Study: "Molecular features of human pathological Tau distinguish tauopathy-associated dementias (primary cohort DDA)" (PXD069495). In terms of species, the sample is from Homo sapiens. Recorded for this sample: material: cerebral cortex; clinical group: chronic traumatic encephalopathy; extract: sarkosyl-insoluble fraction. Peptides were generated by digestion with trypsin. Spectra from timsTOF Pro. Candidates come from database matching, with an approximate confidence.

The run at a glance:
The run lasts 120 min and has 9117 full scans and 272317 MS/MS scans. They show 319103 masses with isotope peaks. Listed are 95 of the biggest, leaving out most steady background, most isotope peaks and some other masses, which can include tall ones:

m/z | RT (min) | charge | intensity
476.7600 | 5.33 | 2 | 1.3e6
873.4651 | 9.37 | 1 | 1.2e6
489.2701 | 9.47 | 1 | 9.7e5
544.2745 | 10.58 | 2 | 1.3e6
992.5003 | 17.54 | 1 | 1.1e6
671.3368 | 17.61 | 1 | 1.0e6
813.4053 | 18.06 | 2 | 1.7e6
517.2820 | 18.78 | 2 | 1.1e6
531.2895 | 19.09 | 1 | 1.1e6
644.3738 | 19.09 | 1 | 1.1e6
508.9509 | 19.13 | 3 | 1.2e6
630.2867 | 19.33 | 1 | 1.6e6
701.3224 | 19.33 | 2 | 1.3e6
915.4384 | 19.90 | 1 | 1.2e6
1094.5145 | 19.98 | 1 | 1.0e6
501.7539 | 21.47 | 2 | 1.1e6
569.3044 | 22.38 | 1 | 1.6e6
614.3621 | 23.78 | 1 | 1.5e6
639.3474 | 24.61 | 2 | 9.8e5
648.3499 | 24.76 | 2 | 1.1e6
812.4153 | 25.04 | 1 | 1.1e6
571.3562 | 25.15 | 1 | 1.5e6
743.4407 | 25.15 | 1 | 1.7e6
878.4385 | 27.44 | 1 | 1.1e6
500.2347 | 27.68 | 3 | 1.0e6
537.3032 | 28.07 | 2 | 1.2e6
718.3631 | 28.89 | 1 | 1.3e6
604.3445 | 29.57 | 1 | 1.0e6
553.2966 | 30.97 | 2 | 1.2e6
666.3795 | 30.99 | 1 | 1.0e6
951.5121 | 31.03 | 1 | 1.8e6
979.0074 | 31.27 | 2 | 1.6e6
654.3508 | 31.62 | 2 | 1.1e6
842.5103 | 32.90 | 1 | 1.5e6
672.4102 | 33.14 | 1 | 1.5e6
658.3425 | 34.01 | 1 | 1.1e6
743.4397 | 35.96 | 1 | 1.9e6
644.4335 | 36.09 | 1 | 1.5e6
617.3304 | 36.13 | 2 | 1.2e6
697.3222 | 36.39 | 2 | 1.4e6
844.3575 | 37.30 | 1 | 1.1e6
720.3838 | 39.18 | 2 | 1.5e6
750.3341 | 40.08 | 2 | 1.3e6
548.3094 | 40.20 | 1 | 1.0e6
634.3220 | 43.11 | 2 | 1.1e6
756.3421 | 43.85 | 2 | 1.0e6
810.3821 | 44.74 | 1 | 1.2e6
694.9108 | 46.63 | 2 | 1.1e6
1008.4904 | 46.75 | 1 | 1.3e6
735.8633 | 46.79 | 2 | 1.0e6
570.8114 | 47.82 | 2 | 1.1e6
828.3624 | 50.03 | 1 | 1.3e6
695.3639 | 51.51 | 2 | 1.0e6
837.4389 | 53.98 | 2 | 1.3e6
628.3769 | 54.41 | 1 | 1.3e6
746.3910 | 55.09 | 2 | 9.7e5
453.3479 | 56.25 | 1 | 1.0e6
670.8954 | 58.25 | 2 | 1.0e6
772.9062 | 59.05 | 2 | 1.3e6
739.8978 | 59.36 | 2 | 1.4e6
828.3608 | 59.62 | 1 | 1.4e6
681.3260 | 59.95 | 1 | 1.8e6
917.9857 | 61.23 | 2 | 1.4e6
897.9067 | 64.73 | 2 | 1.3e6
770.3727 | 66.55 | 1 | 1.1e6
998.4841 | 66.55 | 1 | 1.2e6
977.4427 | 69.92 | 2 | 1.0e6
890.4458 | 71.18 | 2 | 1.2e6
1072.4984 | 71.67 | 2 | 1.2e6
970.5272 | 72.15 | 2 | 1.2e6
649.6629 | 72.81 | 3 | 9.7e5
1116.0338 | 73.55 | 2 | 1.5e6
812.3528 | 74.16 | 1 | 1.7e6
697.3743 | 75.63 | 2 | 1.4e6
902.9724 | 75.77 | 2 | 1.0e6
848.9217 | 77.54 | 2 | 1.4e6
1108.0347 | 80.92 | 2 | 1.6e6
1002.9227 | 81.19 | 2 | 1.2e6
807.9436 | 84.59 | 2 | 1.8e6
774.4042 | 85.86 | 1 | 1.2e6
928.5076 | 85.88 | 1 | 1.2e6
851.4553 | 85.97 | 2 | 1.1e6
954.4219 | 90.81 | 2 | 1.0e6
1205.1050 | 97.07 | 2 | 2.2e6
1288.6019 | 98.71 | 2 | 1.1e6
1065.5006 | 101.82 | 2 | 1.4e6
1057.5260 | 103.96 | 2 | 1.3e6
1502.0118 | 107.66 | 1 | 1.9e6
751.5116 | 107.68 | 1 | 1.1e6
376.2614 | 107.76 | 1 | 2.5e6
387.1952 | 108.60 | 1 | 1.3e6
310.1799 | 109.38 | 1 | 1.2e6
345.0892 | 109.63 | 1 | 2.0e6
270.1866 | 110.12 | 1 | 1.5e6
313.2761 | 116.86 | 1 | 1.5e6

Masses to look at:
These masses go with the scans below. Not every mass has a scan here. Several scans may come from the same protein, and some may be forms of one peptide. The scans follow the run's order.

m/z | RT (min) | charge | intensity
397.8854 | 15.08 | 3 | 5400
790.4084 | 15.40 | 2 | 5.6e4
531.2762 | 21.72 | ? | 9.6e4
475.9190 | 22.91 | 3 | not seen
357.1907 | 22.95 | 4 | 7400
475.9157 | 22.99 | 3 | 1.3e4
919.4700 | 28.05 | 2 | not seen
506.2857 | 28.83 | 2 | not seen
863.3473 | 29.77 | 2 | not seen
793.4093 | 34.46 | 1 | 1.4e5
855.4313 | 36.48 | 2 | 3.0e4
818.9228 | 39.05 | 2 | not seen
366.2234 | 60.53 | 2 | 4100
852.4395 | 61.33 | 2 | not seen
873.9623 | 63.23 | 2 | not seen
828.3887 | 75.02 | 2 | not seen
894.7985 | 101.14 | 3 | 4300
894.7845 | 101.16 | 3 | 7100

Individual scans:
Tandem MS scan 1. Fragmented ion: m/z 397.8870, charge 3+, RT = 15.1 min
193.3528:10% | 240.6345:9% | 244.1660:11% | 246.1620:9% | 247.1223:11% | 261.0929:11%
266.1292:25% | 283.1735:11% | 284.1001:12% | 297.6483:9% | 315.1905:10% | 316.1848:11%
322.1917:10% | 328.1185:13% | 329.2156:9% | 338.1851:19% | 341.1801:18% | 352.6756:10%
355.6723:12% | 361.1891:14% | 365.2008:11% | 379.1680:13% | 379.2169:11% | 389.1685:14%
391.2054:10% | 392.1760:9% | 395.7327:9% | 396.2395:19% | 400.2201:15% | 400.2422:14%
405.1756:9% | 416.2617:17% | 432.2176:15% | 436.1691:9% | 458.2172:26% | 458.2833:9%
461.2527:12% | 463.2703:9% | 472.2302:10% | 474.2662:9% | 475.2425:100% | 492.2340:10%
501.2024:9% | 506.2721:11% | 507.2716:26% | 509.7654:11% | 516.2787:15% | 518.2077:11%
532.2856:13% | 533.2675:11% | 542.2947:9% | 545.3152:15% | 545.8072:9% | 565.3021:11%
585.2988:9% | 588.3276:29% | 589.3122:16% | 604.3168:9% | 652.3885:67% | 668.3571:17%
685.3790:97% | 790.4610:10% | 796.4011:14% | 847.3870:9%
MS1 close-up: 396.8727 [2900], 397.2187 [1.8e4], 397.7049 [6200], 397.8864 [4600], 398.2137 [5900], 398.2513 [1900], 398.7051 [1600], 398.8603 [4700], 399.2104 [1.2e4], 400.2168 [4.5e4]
Best match: HQLQPIHYR
Posterior probability: 0.98
Annotation: y2 = 338.19, y3 = 475.24, y4 = 588.33, y5 = 685.38, b2 = 266.13, b4 = 507.27, b5 = 604.32, y3-NH3 = 458.22, y5-NH3 = 668.36, y6-NH3 = 796.40

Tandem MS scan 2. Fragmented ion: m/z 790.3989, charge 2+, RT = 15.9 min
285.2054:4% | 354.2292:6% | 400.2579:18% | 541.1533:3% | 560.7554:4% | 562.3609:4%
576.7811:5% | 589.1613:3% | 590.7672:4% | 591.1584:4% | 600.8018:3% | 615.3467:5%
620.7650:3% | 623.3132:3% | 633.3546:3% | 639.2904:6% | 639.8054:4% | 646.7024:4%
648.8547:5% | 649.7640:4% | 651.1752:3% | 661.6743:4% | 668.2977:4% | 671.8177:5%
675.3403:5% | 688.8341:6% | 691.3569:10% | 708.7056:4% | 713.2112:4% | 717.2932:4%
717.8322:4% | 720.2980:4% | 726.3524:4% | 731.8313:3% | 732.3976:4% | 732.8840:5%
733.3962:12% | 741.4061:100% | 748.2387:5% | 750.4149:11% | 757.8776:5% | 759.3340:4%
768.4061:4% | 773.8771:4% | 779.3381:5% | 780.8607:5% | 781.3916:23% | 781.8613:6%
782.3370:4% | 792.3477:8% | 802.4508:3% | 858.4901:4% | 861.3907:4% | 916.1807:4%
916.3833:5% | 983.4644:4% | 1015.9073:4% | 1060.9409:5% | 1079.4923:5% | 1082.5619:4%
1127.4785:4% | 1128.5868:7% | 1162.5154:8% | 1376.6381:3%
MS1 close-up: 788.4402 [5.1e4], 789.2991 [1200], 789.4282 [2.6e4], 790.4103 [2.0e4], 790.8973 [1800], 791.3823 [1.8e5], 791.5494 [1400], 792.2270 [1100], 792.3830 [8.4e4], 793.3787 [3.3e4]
Best match: KRS(+79.97)PTESVNTPVGK
Posterior probability: 0.98
Annotation: y4 = 400.26, y6 = 615.35, y11 = 1128.59, y13^2 = 726.35, b2 = 285.21, b6 = 779.34, b9 = 1079.49, b10^2 = 590.77, b11^2 = 639.29, b12 = 1376.64, b12^2 = 688.83, y13-NH3^2 = 717.83, b3-H3PO4 = 354.23, b7-H3PO4 = 768.41, b10-H3PO4 = 1082.56, b10-H2O = 1162.52, parent-H3PO4^2 = 741.41, parent-H2O^2 = 781.39

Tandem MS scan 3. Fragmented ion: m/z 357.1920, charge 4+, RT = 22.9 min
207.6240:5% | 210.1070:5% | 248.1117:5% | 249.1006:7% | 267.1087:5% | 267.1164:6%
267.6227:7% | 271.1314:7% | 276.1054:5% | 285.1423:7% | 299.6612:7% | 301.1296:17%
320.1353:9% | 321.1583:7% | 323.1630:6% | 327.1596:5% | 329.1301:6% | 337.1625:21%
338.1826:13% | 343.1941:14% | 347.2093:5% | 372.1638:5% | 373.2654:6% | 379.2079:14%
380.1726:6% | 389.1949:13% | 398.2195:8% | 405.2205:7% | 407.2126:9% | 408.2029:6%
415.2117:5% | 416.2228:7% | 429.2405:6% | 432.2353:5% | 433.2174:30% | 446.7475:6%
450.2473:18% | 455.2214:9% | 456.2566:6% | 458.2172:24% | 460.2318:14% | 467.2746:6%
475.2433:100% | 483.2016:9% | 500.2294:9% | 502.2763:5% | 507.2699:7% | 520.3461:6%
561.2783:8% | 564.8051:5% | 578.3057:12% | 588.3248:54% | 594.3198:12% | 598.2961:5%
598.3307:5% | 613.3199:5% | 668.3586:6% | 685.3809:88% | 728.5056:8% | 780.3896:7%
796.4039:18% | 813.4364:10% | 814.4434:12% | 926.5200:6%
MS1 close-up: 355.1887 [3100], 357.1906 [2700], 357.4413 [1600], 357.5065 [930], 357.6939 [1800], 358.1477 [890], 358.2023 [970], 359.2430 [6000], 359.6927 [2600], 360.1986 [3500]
Against scan 1, this peptide measures about 234.10 Da heavier. Recurring here: scan 1's y2, y3, y4 and y5. Moved by the same mass: that scan's b2 to 500.23 (b4 here).
Best match: YAHQLQPIHYR
Posterior probability: 0.99
Annotation: y2 = 338.18, y3 = 475.24, y4 = 588.32, y5 = 685.38, y5^2 = 343.19, y6 = 813.44, y7 = 926.52, b3 = 372.16, b4 = 500.23, b5 = 613.32, y2-NH3 = 321.16, y3-NH3 = 458.22, y5-NH3 = 668.36, y6-NH3 = 796.40, b4-NH3 = 483.20, internal HY = 301.13, internal AHQ = 337.16, internal HQL = 379.21, internal AHQL = 450.25, internal HQLQ = 507.27

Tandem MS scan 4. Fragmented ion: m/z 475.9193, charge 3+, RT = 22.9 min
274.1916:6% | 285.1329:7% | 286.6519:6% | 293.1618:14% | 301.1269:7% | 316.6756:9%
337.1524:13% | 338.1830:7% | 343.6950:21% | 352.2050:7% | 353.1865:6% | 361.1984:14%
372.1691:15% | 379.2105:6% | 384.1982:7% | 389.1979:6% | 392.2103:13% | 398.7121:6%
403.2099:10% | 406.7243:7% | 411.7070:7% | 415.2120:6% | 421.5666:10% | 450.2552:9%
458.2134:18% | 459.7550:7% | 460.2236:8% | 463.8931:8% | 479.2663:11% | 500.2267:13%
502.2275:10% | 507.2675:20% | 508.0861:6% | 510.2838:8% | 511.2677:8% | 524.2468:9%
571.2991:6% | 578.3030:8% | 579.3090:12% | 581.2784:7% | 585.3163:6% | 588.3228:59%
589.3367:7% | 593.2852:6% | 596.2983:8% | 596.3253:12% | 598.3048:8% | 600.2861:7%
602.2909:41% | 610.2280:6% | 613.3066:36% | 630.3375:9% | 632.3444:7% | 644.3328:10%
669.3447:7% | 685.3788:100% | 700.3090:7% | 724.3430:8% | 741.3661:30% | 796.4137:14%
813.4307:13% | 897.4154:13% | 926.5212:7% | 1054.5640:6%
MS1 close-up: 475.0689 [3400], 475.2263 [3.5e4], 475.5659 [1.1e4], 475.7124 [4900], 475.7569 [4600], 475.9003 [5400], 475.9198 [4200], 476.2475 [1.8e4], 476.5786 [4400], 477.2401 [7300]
The same neutral mass as scan 3, in a different charge state and at about the same time. Shared peaks include scan 3's b3, b4, b5, y2, y4, y5, y6 and y7.
Best match: YAHQLQPIHYR
Posterior probability: 0.99
Annotation: y2 = 338.18, y4 = 588.32, y5 = 685.38, y6 = 813.43, y7 = 926.52, y8 = 1054.56, y9^2 = 596.33, y10^3 = 421.57, b3 = 372.17, b4 = 500.23, b5 = 613.31, b6 = 741.37, y3-NH3 = 458.21, y4-NH3 = 571.30, y6-NH3 = 796.41, y6-NH3^2 = 398.71, b6-NH3 = 724.34, a5 = 585.32, internal HY = 301.13, internal HQL = 379.21, internal HQLQ = 507.27, internal PIHY = 511.27

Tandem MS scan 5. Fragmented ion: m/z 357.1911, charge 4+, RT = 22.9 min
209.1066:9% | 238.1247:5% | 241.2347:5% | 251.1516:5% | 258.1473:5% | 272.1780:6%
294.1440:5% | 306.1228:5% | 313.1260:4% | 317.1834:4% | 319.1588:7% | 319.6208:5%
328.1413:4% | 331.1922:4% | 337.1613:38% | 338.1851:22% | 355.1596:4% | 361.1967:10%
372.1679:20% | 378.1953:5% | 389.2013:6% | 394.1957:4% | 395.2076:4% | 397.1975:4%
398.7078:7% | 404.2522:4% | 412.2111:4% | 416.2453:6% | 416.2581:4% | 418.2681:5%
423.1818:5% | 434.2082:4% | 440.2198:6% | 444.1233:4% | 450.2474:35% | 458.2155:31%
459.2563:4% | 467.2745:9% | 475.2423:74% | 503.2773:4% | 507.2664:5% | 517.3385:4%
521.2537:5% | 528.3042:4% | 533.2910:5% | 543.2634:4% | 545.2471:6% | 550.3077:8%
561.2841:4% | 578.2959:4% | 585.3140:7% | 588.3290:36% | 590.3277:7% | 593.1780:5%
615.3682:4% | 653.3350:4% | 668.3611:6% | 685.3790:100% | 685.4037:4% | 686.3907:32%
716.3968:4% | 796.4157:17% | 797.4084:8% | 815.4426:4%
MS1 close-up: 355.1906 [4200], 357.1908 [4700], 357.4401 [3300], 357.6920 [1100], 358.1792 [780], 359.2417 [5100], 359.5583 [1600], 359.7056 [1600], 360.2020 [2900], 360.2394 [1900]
The same neutral mass as scan 4, at another charge and at about the same time. Recurring here: that scan's b3, y2, y4 and y5.
Best match: YAHQLQPIHYR
Posterior probability: 0.99
Annotation: y2 = 338.19, y3 = 475.24, y3^2 = 238.12, y4 = 588.33, y5 = 685.38, b3 = 372.17, y3-NH3 = 458.22, y6-NH3 = 796.42, y6-NH3^2 = 398.71, internal IH = 251.15, internal AHQ = 337.16, internal AHQL = 450.25, internal HQLQ = 507.27

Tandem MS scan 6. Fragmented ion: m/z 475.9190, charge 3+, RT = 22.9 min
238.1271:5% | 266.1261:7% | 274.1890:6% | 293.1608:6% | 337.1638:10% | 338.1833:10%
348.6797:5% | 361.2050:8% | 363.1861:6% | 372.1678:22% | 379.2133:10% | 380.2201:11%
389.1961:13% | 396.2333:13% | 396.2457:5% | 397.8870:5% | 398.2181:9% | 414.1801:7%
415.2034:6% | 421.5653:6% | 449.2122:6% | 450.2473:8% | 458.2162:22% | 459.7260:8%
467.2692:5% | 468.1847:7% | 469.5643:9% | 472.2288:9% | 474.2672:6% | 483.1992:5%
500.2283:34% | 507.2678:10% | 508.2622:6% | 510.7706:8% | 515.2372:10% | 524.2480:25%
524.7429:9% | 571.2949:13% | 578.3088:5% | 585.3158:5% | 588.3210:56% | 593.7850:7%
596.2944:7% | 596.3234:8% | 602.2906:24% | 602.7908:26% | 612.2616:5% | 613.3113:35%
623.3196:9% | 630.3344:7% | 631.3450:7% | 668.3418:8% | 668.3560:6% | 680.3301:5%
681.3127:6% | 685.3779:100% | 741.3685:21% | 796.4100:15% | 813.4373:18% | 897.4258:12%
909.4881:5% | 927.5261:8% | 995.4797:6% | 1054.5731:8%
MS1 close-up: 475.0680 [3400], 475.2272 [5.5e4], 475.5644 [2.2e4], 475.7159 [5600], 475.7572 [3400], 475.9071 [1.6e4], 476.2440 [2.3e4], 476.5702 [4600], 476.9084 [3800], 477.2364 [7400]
The same neutral mass as scan 5, at another charge and at about the same time. Shared peaks include scan 5's b3, y2, y3^2, y4 and y5.
Best match: YAHQLQPIHYR
Posterior probability: 0.99
Annotation: y2 = 338.18, y3^2 = 238.13, y4 = 588.32, y5 = 685.38, y6 = 813.44, y8 = 1054.57, y9^2 = 596.32, y9^3 = 397.89, y10^3 = 421.57, b3 = 372.17, b4 = 500.23, b5 = 613.31, b6 = 741.37, y3-NH3 = 458.22, y4-NH3 = 571.29, y5-NH3 = 668.36, y6-NH3 = 796.41, y7-NH3 = 909.49, b4-NH3 = 483.20, a4 = 472.23, a5 = 585.32, internal HQ = 266.13, internal AHQ = 337.16, internal AHQL = 450.25, internal HQLQ = 507.27

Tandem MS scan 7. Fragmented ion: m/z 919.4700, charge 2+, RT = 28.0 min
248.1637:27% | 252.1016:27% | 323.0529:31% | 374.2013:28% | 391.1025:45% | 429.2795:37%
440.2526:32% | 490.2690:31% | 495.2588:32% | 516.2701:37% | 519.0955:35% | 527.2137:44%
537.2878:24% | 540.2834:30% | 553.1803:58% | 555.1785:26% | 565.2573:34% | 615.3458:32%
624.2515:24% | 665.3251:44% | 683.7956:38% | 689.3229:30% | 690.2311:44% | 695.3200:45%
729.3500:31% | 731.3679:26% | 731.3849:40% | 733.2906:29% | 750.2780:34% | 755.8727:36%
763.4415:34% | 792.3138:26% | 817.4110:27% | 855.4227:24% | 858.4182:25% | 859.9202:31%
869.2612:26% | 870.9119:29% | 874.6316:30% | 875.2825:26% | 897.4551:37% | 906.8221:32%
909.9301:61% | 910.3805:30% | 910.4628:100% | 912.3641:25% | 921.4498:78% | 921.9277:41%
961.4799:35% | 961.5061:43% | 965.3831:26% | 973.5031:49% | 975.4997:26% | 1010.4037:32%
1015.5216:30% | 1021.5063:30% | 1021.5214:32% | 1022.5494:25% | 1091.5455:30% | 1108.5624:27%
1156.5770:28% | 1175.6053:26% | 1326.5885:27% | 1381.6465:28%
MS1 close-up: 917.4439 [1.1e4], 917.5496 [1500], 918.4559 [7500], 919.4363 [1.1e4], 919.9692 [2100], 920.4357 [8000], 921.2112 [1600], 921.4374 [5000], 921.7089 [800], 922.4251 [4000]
Best match: KSQISADSGVSLTSSSQR
Posterior probability: 0.90
Annotation: y6 = 665.33, y10 = 1021.52, y11 = 1108.56, y14 = 1381.65, y17^2 = 855.42, b6 = 615.35, b8 = 817.41, b10 = 973.50, y11-NH3 = 1091.55, b4-NH3 = 440.25, b12-NH3 = 1156.58, parent-H2O^2 = 910.46

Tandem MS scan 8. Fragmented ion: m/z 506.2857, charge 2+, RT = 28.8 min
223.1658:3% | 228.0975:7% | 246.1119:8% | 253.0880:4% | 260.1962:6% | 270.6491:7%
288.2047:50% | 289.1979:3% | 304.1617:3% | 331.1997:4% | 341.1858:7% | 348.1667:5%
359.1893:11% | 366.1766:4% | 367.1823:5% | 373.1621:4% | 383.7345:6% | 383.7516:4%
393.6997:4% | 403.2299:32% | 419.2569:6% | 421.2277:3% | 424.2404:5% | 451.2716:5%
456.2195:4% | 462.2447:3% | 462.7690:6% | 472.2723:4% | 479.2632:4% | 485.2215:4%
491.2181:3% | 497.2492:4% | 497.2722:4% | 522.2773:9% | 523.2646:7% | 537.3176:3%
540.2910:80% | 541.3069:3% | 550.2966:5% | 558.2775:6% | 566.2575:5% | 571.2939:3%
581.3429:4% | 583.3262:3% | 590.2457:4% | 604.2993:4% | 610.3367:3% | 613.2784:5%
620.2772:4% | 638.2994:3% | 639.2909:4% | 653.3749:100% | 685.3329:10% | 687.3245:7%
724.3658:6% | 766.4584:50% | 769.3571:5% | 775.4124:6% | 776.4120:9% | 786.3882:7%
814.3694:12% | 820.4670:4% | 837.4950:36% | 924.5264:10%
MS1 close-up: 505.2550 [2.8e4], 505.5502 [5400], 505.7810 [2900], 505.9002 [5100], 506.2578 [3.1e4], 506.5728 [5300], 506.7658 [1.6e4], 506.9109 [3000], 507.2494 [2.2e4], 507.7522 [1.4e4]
Best match: SSALLHDLR
Posterior probability: 0.99
Annotation: y2 = 288.20, y3 = 403.23, y4 = 540.29, y4^2 = 270.65, y5 = 653.37, y6 = 766.46, y6^2 = 383.73, y7 = 837.50, y7^2 = 419.26, y8 = 924.53, y8^2 = 462.77, b3 = 246.11, b4 = 359.19, b5 = 472.27, b7 = 724.37, y4-H2O = 522.28, y4-NH3 = 523.26, y7-NH3 = 820.47, b3-H2O = 228.10, b4-H2O = 341.19, a4 = 331.20, parent-H2O^2 = 497.27, internal LHD = 366.18, internal LLHD = 479.26

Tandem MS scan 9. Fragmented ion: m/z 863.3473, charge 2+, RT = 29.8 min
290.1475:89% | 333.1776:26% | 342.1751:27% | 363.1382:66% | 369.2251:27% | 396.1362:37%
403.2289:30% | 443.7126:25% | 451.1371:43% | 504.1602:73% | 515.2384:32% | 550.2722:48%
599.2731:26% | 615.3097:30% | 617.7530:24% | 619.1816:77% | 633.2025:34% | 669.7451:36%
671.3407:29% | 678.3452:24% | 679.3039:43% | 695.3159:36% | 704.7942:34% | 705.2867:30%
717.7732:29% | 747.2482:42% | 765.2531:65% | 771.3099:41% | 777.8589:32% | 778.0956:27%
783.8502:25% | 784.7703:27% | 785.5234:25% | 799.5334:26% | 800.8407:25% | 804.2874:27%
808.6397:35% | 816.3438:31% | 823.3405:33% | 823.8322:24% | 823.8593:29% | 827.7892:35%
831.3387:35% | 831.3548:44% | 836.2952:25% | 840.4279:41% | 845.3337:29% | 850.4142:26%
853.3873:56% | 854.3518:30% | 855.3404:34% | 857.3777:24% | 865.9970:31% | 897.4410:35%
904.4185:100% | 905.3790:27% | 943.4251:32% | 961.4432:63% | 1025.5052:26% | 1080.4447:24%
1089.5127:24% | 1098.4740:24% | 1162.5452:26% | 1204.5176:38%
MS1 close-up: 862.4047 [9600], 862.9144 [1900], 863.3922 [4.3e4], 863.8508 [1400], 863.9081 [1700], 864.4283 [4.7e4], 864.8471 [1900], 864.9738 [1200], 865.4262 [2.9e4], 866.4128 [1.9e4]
Best match: EGMGM(+15.99)DQGPQEM(+15.99)IDR
Posterior probability: 0.95
Annotation: y2 = 290.15, y3 = 403.23, y4 = 550.27, y5 = 679.30, y7 = 904.42, y8 = 961.44, y9 = 1089.51, y10 = 1204.52, y12^2 = 704.79, b7 = 765.25, y5-CH4SO = 615.31, y7-H2O^2 = 443.71, y8-CH4SO = 897.44, y8-H2O = 943.43, y9-CH4SO = 1025.51, b5-H2O = 504.16, b6-H2O = 619.18, b7-H2O = 747.25, parent-H2O^2 = 854.35

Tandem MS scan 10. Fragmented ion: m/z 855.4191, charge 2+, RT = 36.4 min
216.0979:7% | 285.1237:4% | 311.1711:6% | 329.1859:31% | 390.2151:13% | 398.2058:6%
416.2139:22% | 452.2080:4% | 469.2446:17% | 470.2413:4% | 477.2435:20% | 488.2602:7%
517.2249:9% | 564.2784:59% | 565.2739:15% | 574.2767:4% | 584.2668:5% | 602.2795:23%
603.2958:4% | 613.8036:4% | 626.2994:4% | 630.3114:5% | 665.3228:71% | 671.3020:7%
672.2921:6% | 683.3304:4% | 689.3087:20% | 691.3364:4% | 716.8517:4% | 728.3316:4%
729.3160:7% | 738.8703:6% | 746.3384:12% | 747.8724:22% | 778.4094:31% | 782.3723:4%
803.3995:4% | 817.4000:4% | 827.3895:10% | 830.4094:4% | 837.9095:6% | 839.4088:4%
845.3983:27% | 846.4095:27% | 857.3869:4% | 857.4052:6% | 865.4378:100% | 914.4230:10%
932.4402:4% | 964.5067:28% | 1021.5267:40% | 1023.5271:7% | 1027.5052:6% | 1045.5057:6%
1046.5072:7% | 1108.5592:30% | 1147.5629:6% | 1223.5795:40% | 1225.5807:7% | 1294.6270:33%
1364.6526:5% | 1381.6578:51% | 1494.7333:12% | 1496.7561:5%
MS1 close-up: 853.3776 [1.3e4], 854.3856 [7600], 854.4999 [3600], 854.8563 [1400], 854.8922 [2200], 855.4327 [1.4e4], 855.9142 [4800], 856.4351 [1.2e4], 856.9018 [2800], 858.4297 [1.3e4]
Against scan 7, the neutral mass is about 128.10 Da lighter. Recurring here: scan 7's y6, y10, y11 and y14. Shifted by that mass: scan 7's b8 to 689.31 (b7 here), b10 to 845.40 (b9 here).
Best match: SQISADSGVSLTSSSQR
Posterior probability: 0.99
Annotation: y3 = 390.22, y4 = 477.24, y5 = 564.28, y6 = 665.32, y7 = 778.41, y8 = 865.44, y9 = 964.51, y10 = 1021.53, y11 = 1108.56, y12 = 1223.58, y13 = 1294.63, y14 = 1381.66, y14^2 = 691.34, y15 = 1494.73, y15^2 = 747.87, b2 = 216.10, b3 = 329.19, b4 = 416.21, b6 = 602.28, b7 = 689.31, b8 = 746.34, b9 = 845.40, b10 = 932.44, b11 = 1045.51, y12-H2O^2 = 603.30, y14-NH3 = 1364.65, y15-H2O^2 = 738.87, y16-NH3^2 = 803.40, b3-H2O = 311.17, b4-H2O = 398.21, b5-H2O = 469.24, b6-H2O = 584.27, b7-H2O = 671.30, b7-NH3 = 672.29, b8-H2O = 728.33, b8-NH3 = 729.32, b9-H2O = 827.39, b10-H2O = 914.42, b11-H2O = 1027.51, parent-H2O^2 = 846.41, b11+i = 1046.51

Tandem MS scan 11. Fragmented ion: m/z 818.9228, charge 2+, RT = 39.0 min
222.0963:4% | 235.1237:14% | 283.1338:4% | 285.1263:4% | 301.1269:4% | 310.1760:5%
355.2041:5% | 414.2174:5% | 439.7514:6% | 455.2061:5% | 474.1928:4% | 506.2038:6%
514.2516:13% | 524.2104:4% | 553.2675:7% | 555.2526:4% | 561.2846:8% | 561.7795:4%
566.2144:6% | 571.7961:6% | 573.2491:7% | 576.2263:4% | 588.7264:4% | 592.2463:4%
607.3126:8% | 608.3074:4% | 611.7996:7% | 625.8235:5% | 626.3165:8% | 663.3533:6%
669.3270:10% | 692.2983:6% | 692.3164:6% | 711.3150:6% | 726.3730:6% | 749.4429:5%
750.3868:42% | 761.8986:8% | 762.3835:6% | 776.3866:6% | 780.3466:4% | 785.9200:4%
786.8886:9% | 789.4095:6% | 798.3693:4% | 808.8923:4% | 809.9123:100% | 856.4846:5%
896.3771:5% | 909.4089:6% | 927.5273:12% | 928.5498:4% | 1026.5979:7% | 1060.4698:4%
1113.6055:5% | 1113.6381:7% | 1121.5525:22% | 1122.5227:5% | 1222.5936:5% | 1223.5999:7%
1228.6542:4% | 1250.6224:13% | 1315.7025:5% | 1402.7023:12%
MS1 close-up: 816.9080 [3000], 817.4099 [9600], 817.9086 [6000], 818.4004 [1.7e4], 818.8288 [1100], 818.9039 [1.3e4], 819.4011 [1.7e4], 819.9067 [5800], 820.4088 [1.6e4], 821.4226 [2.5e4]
Best match: HPSSDSVAQTPELLR
Posterior probability: 0.99
Annotation: y7 = 856.48, y8 = 927.53, y9 = 1026.60, y10 = 1113.64, y11 = 1228.65, y12 = 1315.70, y13 = 1402.70, y14^2 = 750.39, b5 = 524.21, b9 = 909.41, b9^2 = 455.21, b5-H2O = 506.20, b7-H2O = 692.30, parent-H2O^2 = 809.91, internal PSSDSV = 573.25

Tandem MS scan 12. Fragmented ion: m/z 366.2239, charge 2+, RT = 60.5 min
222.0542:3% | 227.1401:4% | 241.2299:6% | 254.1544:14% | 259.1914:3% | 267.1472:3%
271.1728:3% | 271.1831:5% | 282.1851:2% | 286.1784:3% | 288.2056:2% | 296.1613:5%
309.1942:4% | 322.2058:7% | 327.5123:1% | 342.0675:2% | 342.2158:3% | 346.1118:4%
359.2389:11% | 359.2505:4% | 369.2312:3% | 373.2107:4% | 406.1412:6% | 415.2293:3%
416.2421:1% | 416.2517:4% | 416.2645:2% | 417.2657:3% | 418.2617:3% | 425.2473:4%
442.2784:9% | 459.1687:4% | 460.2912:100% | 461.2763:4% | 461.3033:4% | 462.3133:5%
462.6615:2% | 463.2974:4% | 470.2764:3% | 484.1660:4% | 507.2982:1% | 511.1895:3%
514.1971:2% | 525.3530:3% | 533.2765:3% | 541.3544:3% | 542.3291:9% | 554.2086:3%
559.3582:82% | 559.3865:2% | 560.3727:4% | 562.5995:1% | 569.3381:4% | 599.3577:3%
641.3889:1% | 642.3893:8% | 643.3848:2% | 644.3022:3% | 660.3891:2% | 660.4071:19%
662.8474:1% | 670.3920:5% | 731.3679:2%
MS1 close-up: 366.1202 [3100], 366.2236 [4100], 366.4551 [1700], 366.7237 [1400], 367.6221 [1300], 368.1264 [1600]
Best match: no confident match

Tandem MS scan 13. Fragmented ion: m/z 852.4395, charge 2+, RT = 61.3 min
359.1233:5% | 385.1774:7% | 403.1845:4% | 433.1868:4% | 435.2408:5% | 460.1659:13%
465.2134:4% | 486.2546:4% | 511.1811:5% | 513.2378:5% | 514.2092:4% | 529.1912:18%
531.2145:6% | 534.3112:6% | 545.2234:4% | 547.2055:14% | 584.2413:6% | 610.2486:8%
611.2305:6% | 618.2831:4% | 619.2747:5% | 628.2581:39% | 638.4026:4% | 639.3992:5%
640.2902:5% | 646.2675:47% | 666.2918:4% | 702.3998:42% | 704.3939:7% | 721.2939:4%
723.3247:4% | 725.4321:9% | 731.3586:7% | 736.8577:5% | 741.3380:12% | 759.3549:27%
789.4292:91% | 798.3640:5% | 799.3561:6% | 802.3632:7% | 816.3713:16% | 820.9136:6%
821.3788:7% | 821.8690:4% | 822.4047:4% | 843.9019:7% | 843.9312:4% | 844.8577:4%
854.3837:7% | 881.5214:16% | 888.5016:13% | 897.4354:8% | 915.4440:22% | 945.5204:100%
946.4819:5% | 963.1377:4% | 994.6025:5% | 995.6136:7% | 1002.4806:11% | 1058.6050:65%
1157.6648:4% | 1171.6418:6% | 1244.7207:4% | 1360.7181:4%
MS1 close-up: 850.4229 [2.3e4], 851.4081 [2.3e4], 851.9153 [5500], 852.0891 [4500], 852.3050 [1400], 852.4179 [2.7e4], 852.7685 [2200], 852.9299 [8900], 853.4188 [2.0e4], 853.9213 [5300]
Best match: TDQDSVIGVSPAVM(+15.99)IR
Posterior probability: 0.99
Annotation: y3 = 435.24, y4 = 534.31, y6 = 702.40, y7 = 789.43, y8 = 888.50, y9 = 945.52, y10 = 1058.61, y11 = 1157.66, y12 = 1244.72, b4 = 460.17, b5 = 547.21, b6 = 646.27, b7 = 759.35, b8 = 816.37, b9 = 915.44, b10 = 1002.48, y6-CH4SO = 638.40, y7-CH4SO = 725.43, y9-CH4SO = 881.52, y10-CH4SO = 994.60, b5-H2O = 529.19, b6-H2O = 628.26, b7-H2O = 741.34, b8-H2O = 798.36, b8-NH3 = 799.36, b9-H2O = 897.44, a7 = 731.36, parent-NH3^2 = 843.93, internal DQD = 359.12

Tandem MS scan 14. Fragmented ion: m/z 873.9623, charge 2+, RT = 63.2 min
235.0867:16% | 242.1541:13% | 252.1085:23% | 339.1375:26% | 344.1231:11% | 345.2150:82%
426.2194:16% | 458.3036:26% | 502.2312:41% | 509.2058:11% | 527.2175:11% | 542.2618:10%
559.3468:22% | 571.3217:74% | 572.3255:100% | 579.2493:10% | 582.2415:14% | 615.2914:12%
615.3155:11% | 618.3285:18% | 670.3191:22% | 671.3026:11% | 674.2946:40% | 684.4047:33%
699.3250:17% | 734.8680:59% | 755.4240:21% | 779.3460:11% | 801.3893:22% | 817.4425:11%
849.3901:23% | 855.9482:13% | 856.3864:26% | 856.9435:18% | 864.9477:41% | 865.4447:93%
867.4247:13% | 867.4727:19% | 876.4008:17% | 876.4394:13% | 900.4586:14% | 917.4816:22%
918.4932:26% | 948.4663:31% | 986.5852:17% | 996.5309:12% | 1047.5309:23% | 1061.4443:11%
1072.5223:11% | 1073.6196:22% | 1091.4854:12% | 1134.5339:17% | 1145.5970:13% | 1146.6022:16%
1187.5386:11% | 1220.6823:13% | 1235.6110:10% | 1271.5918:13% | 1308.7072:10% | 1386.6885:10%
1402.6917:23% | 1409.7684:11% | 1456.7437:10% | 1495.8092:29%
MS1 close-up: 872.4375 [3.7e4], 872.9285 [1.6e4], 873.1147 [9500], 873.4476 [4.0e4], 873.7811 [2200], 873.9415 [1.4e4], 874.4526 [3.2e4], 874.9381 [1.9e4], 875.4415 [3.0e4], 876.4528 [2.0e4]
Best match: NHSTSFSLSNLTLPTK
Posterior probability: 0.99
Annotation: y3 = 345.22, y4 = 458.30, y5 = 559.35, y9 = 986.59, y10 = 1073.62, y11 = 1220.68, y14 = 1495.81, b2 = 252.11, b3 = 339.14, b5 = 527.22, b6 = 674.29, b13 = 1402.69, b2-NH3 = 235.09, b5-H2O = 509.21, b8-H2O = 856.39, b12-H2O = 1271.59, parent-H2O^2 = 864.95, parent-NH3^2 = 865.44

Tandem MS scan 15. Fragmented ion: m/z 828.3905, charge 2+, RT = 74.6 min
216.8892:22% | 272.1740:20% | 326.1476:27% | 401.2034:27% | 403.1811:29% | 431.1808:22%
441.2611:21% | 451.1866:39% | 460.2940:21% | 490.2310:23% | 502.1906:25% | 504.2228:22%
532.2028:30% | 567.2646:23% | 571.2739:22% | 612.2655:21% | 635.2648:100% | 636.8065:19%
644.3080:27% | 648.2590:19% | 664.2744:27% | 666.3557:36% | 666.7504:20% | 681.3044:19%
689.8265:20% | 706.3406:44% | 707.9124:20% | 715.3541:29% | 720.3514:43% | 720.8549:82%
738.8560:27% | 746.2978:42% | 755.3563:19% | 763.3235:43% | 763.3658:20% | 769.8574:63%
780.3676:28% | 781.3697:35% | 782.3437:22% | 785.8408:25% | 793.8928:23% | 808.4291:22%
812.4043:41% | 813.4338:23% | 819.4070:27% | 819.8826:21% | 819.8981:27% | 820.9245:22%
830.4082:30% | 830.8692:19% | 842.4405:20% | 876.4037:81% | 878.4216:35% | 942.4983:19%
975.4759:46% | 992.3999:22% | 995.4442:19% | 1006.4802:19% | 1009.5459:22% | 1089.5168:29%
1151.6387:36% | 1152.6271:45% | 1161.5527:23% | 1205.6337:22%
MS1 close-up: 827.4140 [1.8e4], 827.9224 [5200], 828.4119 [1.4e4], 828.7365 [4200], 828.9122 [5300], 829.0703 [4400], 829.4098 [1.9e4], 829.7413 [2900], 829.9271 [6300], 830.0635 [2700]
Best match: FFNSANVLQGFQM(+15.99)H
Posterior probability: 0.85
Annotation: y5 = 635.26, y6 = 763.32, y7 = 876.40, y8 = 975.48, y9 = 1089.52, b5 = 567.26, b6 = 681.30, b7 = 780.37, y6-NH3 = 746.30, y7-CH4SO = 812.40, b6-NH3 = 664.27, parent-NH3^2 = 819.88

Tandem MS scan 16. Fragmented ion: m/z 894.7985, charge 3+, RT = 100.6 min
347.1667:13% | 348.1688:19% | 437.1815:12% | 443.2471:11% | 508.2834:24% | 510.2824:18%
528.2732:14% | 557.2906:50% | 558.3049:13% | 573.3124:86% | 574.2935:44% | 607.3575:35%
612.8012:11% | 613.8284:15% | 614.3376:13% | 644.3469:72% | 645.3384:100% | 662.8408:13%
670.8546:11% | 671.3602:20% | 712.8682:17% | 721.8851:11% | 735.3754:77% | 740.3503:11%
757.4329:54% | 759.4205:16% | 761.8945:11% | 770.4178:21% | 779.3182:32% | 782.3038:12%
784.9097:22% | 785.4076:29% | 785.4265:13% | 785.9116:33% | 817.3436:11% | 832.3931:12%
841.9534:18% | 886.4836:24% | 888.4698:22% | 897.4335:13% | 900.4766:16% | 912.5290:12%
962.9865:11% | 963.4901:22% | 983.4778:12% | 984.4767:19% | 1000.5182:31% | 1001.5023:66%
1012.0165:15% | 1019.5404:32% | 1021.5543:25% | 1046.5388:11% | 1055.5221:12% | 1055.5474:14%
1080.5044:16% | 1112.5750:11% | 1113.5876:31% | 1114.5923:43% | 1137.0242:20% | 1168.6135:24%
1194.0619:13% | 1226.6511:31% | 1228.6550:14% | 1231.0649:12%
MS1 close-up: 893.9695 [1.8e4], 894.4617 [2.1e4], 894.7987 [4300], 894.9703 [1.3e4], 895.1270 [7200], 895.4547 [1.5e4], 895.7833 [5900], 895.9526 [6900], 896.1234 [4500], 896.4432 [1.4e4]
Best match: SHIGLVYSQQINEVLDQ(+0.98)LANLNGR
Posterior probability: 0.60
Other candidates: SHIGLVYSQQINEVLDQLANLN(+0.98)GR (0.35)
Same sequence; the site is what is uncertain.
Annotation, assuming the first: y5 = 573.31, y6 = 644.35, y7 = 757.43, y8 = 886.48, y9 = 1001.50, y10 = 1114.59, y14^2 = 785.41, b5 = 508.28, b6 = 607.36, b7 = 770.42, b10 = 1113.59, b10^2 = 557.29, b11 = 1226.65, b11^2 = 613.83, b12^2 = 670.85, b13^2 = 735.38, b14^2 = 784.91, b17^2 = 963.49, b19^2 = 1055.55, b20^2 = 1112.58, y9-H2O = 983.48, y9-NH3 = 984.48, y12-H2O^2 = 662.84, b19-H2O^2 = 1046.54, y14^2+i = 785.91

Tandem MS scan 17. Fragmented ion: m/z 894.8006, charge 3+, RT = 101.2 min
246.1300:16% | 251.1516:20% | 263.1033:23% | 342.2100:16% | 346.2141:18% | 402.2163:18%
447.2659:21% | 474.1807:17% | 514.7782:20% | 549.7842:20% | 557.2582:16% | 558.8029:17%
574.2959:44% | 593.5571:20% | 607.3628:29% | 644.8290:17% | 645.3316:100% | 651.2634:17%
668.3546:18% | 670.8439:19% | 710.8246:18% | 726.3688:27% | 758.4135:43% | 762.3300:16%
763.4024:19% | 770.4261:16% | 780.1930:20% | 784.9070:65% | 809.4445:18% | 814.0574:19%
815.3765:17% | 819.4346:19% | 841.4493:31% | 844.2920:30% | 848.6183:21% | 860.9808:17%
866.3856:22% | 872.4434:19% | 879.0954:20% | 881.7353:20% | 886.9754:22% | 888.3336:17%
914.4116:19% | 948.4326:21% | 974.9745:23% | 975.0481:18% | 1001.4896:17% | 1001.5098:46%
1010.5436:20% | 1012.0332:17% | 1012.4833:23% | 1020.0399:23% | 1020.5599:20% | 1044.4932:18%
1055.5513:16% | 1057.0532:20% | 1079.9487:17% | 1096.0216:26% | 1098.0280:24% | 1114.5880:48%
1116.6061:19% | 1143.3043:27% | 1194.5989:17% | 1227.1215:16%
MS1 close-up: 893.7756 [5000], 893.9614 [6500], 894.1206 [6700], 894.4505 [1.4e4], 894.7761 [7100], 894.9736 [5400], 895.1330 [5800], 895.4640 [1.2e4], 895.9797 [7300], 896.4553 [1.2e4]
Best match: SHIGLVYSQQINEVLDQLANLN(+0.98)GR
Posterior probability: 0.75
Other candidates: SHIGLVYSQQINEVLDQLAN(+0.98)LNGR (0.10)
Same sequence; the site is what is uncertain.
Annotation, assuming the first: y5 = 574.30, y6 = 645.33, y7 = 758.41, y9 = 1001.51, y10 = 1114.59, b6 = 607.36, b7 = 770.43, b12^2 = 670.84, b14^2 = 784.91, b15^2 = 841.45, y5-NH3 = 557.26, b13-H2O^2 = 726.37, b18-H2O^2 = 1010.54

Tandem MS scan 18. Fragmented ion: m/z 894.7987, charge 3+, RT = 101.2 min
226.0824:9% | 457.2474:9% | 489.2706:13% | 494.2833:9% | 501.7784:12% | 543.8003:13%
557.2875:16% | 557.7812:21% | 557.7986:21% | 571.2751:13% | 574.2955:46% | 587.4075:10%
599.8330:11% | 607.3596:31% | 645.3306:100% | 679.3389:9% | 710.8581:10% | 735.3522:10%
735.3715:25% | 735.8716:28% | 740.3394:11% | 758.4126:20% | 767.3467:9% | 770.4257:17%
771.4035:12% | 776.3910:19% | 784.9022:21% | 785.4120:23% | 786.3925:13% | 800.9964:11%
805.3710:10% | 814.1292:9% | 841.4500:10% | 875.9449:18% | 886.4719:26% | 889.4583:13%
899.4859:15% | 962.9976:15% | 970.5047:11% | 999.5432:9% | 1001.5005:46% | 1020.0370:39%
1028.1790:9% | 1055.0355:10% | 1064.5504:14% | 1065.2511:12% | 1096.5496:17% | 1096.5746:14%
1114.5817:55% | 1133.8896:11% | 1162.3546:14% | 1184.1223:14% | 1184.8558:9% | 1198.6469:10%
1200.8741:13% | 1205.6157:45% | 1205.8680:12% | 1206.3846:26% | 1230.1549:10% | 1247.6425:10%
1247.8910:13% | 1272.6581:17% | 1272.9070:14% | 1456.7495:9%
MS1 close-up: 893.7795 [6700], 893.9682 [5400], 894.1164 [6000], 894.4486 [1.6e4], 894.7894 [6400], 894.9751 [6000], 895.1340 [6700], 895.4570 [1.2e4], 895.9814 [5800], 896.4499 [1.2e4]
Best match: SHIGLVYSQQINEVLDQLANLN(+0.98)GR
Posterior probability: 0.60
Other candidates: SHIGLVYSQQINEVLDQLAN(+0.98)LNGR (0.20)
Same sequence; the site is what is uncertain.
Annotation, assuming the first: y5 = 574.30, y6 = 645.33, y7 = 758.41, y8 = 886.47, y9 = 1001.50, y10 = 1114.58, y10^2 = 557.80, y13 = 1456.75, y14^2 = 785.41, b6 = 607.36, b7 = 770.43, b10^2 = 557.29, b13^2 = 735.37, b14^2 = 784.90, b15^2 = 841.45, b17^2 = 963.00, b19^2 = 1055.04, y10-H2O = 1096.57, b10-NH3 = 1096.55, b14-NH3^2 = 776.39, b13^2+i = 735.87

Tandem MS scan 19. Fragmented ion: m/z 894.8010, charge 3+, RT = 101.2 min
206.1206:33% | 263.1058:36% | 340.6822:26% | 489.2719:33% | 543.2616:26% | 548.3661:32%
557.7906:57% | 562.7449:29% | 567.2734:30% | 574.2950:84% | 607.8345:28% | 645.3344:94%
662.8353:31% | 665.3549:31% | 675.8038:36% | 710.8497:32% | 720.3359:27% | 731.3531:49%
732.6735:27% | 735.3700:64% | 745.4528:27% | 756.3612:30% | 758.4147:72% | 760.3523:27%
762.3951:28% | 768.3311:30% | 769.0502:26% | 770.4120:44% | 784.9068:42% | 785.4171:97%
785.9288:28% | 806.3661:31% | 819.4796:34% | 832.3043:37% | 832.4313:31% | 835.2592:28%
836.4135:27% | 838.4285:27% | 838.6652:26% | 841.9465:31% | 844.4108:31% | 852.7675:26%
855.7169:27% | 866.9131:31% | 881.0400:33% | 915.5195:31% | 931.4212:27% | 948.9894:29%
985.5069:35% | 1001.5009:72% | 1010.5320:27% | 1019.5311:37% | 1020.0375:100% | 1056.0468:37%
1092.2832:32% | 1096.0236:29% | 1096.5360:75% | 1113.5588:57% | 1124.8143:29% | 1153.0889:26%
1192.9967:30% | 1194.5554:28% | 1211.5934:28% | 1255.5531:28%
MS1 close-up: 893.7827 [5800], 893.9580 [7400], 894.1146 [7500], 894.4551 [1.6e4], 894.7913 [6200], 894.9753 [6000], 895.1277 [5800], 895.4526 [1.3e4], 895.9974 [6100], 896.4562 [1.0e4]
Best match: SHIGLVYSQQINEVLDQLANLN(+0.98)GR
Posterior probability: 0.60
Other candidates: SHIGLVYSQQINEVLDQLAN(+0.98)LNGR (0.30)
Same sequence; the site is what is uncertain.
Annotation, assuming the first: y5 = 574.30, y6 = 645.33, y7 = 758.41, y9 = 1001.50, y10^2 = 557.79, y14^2 = 785.42, b7 = 770.41, b9 = 985.51, b10 = 1113.56, b13^2 = 735.37, b14^2 = 784.91, b18^2 = 1019.53, y12-H2O^2 = 662.84, b10-NH3 = 1096.54, b15-H2O^2 = 832.43, b18-H2O^2 = 1010.53

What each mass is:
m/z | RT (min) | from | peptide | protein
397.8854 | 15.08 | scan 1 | HQLQPIHYR | MADD
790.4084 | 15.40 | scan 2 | KRS(+79.97)PTESVNTPVGK | MADD
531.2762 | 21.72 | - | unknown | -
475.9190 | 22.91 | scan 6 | YAHQLQPIHYR | MADD
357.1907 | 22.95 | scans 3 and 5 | YAHQLQPIHYR | MADD
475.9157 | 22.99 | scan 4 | YAHQLQPIHYR | MADD
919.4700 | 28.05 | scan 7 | KSQISADSGVSLTSSSQR | MADD
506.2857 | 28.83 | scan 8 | SSALLHDLR | MADD
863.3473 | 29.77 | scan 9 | EGMGM(+15.99)DQGPQEM(+15.99)IDR | MADD
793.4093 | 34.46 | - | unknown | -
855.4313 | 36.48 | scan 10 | SQISADSGVSLTSSSQR | MADD
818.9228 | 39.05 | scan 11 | HPSSDSVAQTPELLR | MADD
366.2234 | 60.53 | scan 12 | unknown | -
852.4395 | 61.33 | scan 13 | TDQDSVIGVSPAVM(+15.99)IR | MADD
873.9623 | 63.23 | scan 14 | NHSTSFSLSNLTLPTK | MADD
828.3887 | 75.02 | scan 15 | FFNSANVLQGFQM(+15.99)H | MADD
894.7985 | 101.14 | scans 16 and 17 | SHIGLVYSQQINEVLDQLANLN(+0.98)GR (site uncertain) | MADD
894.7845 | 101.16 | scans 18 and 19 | SHIGLVYSQQINEVLDQLANLN(+0.98)GR (site uncertain) | MADD

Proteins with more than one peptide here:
- Scans 1, 2, 3, 4, 5, 6, 7, 8, 9, 10, 11, 13, 14, 15, 16, 17, 18 and 19: 12 peptides of MAP kinase-activating death domain protein (MADD, Q8WXG6). These scans cover residues 22-36, 237-245, 496-509, 583-593, 856-871, 1057-1070, 1156-1189, 1337-1351 and 1403-1426 of its 1647 residues.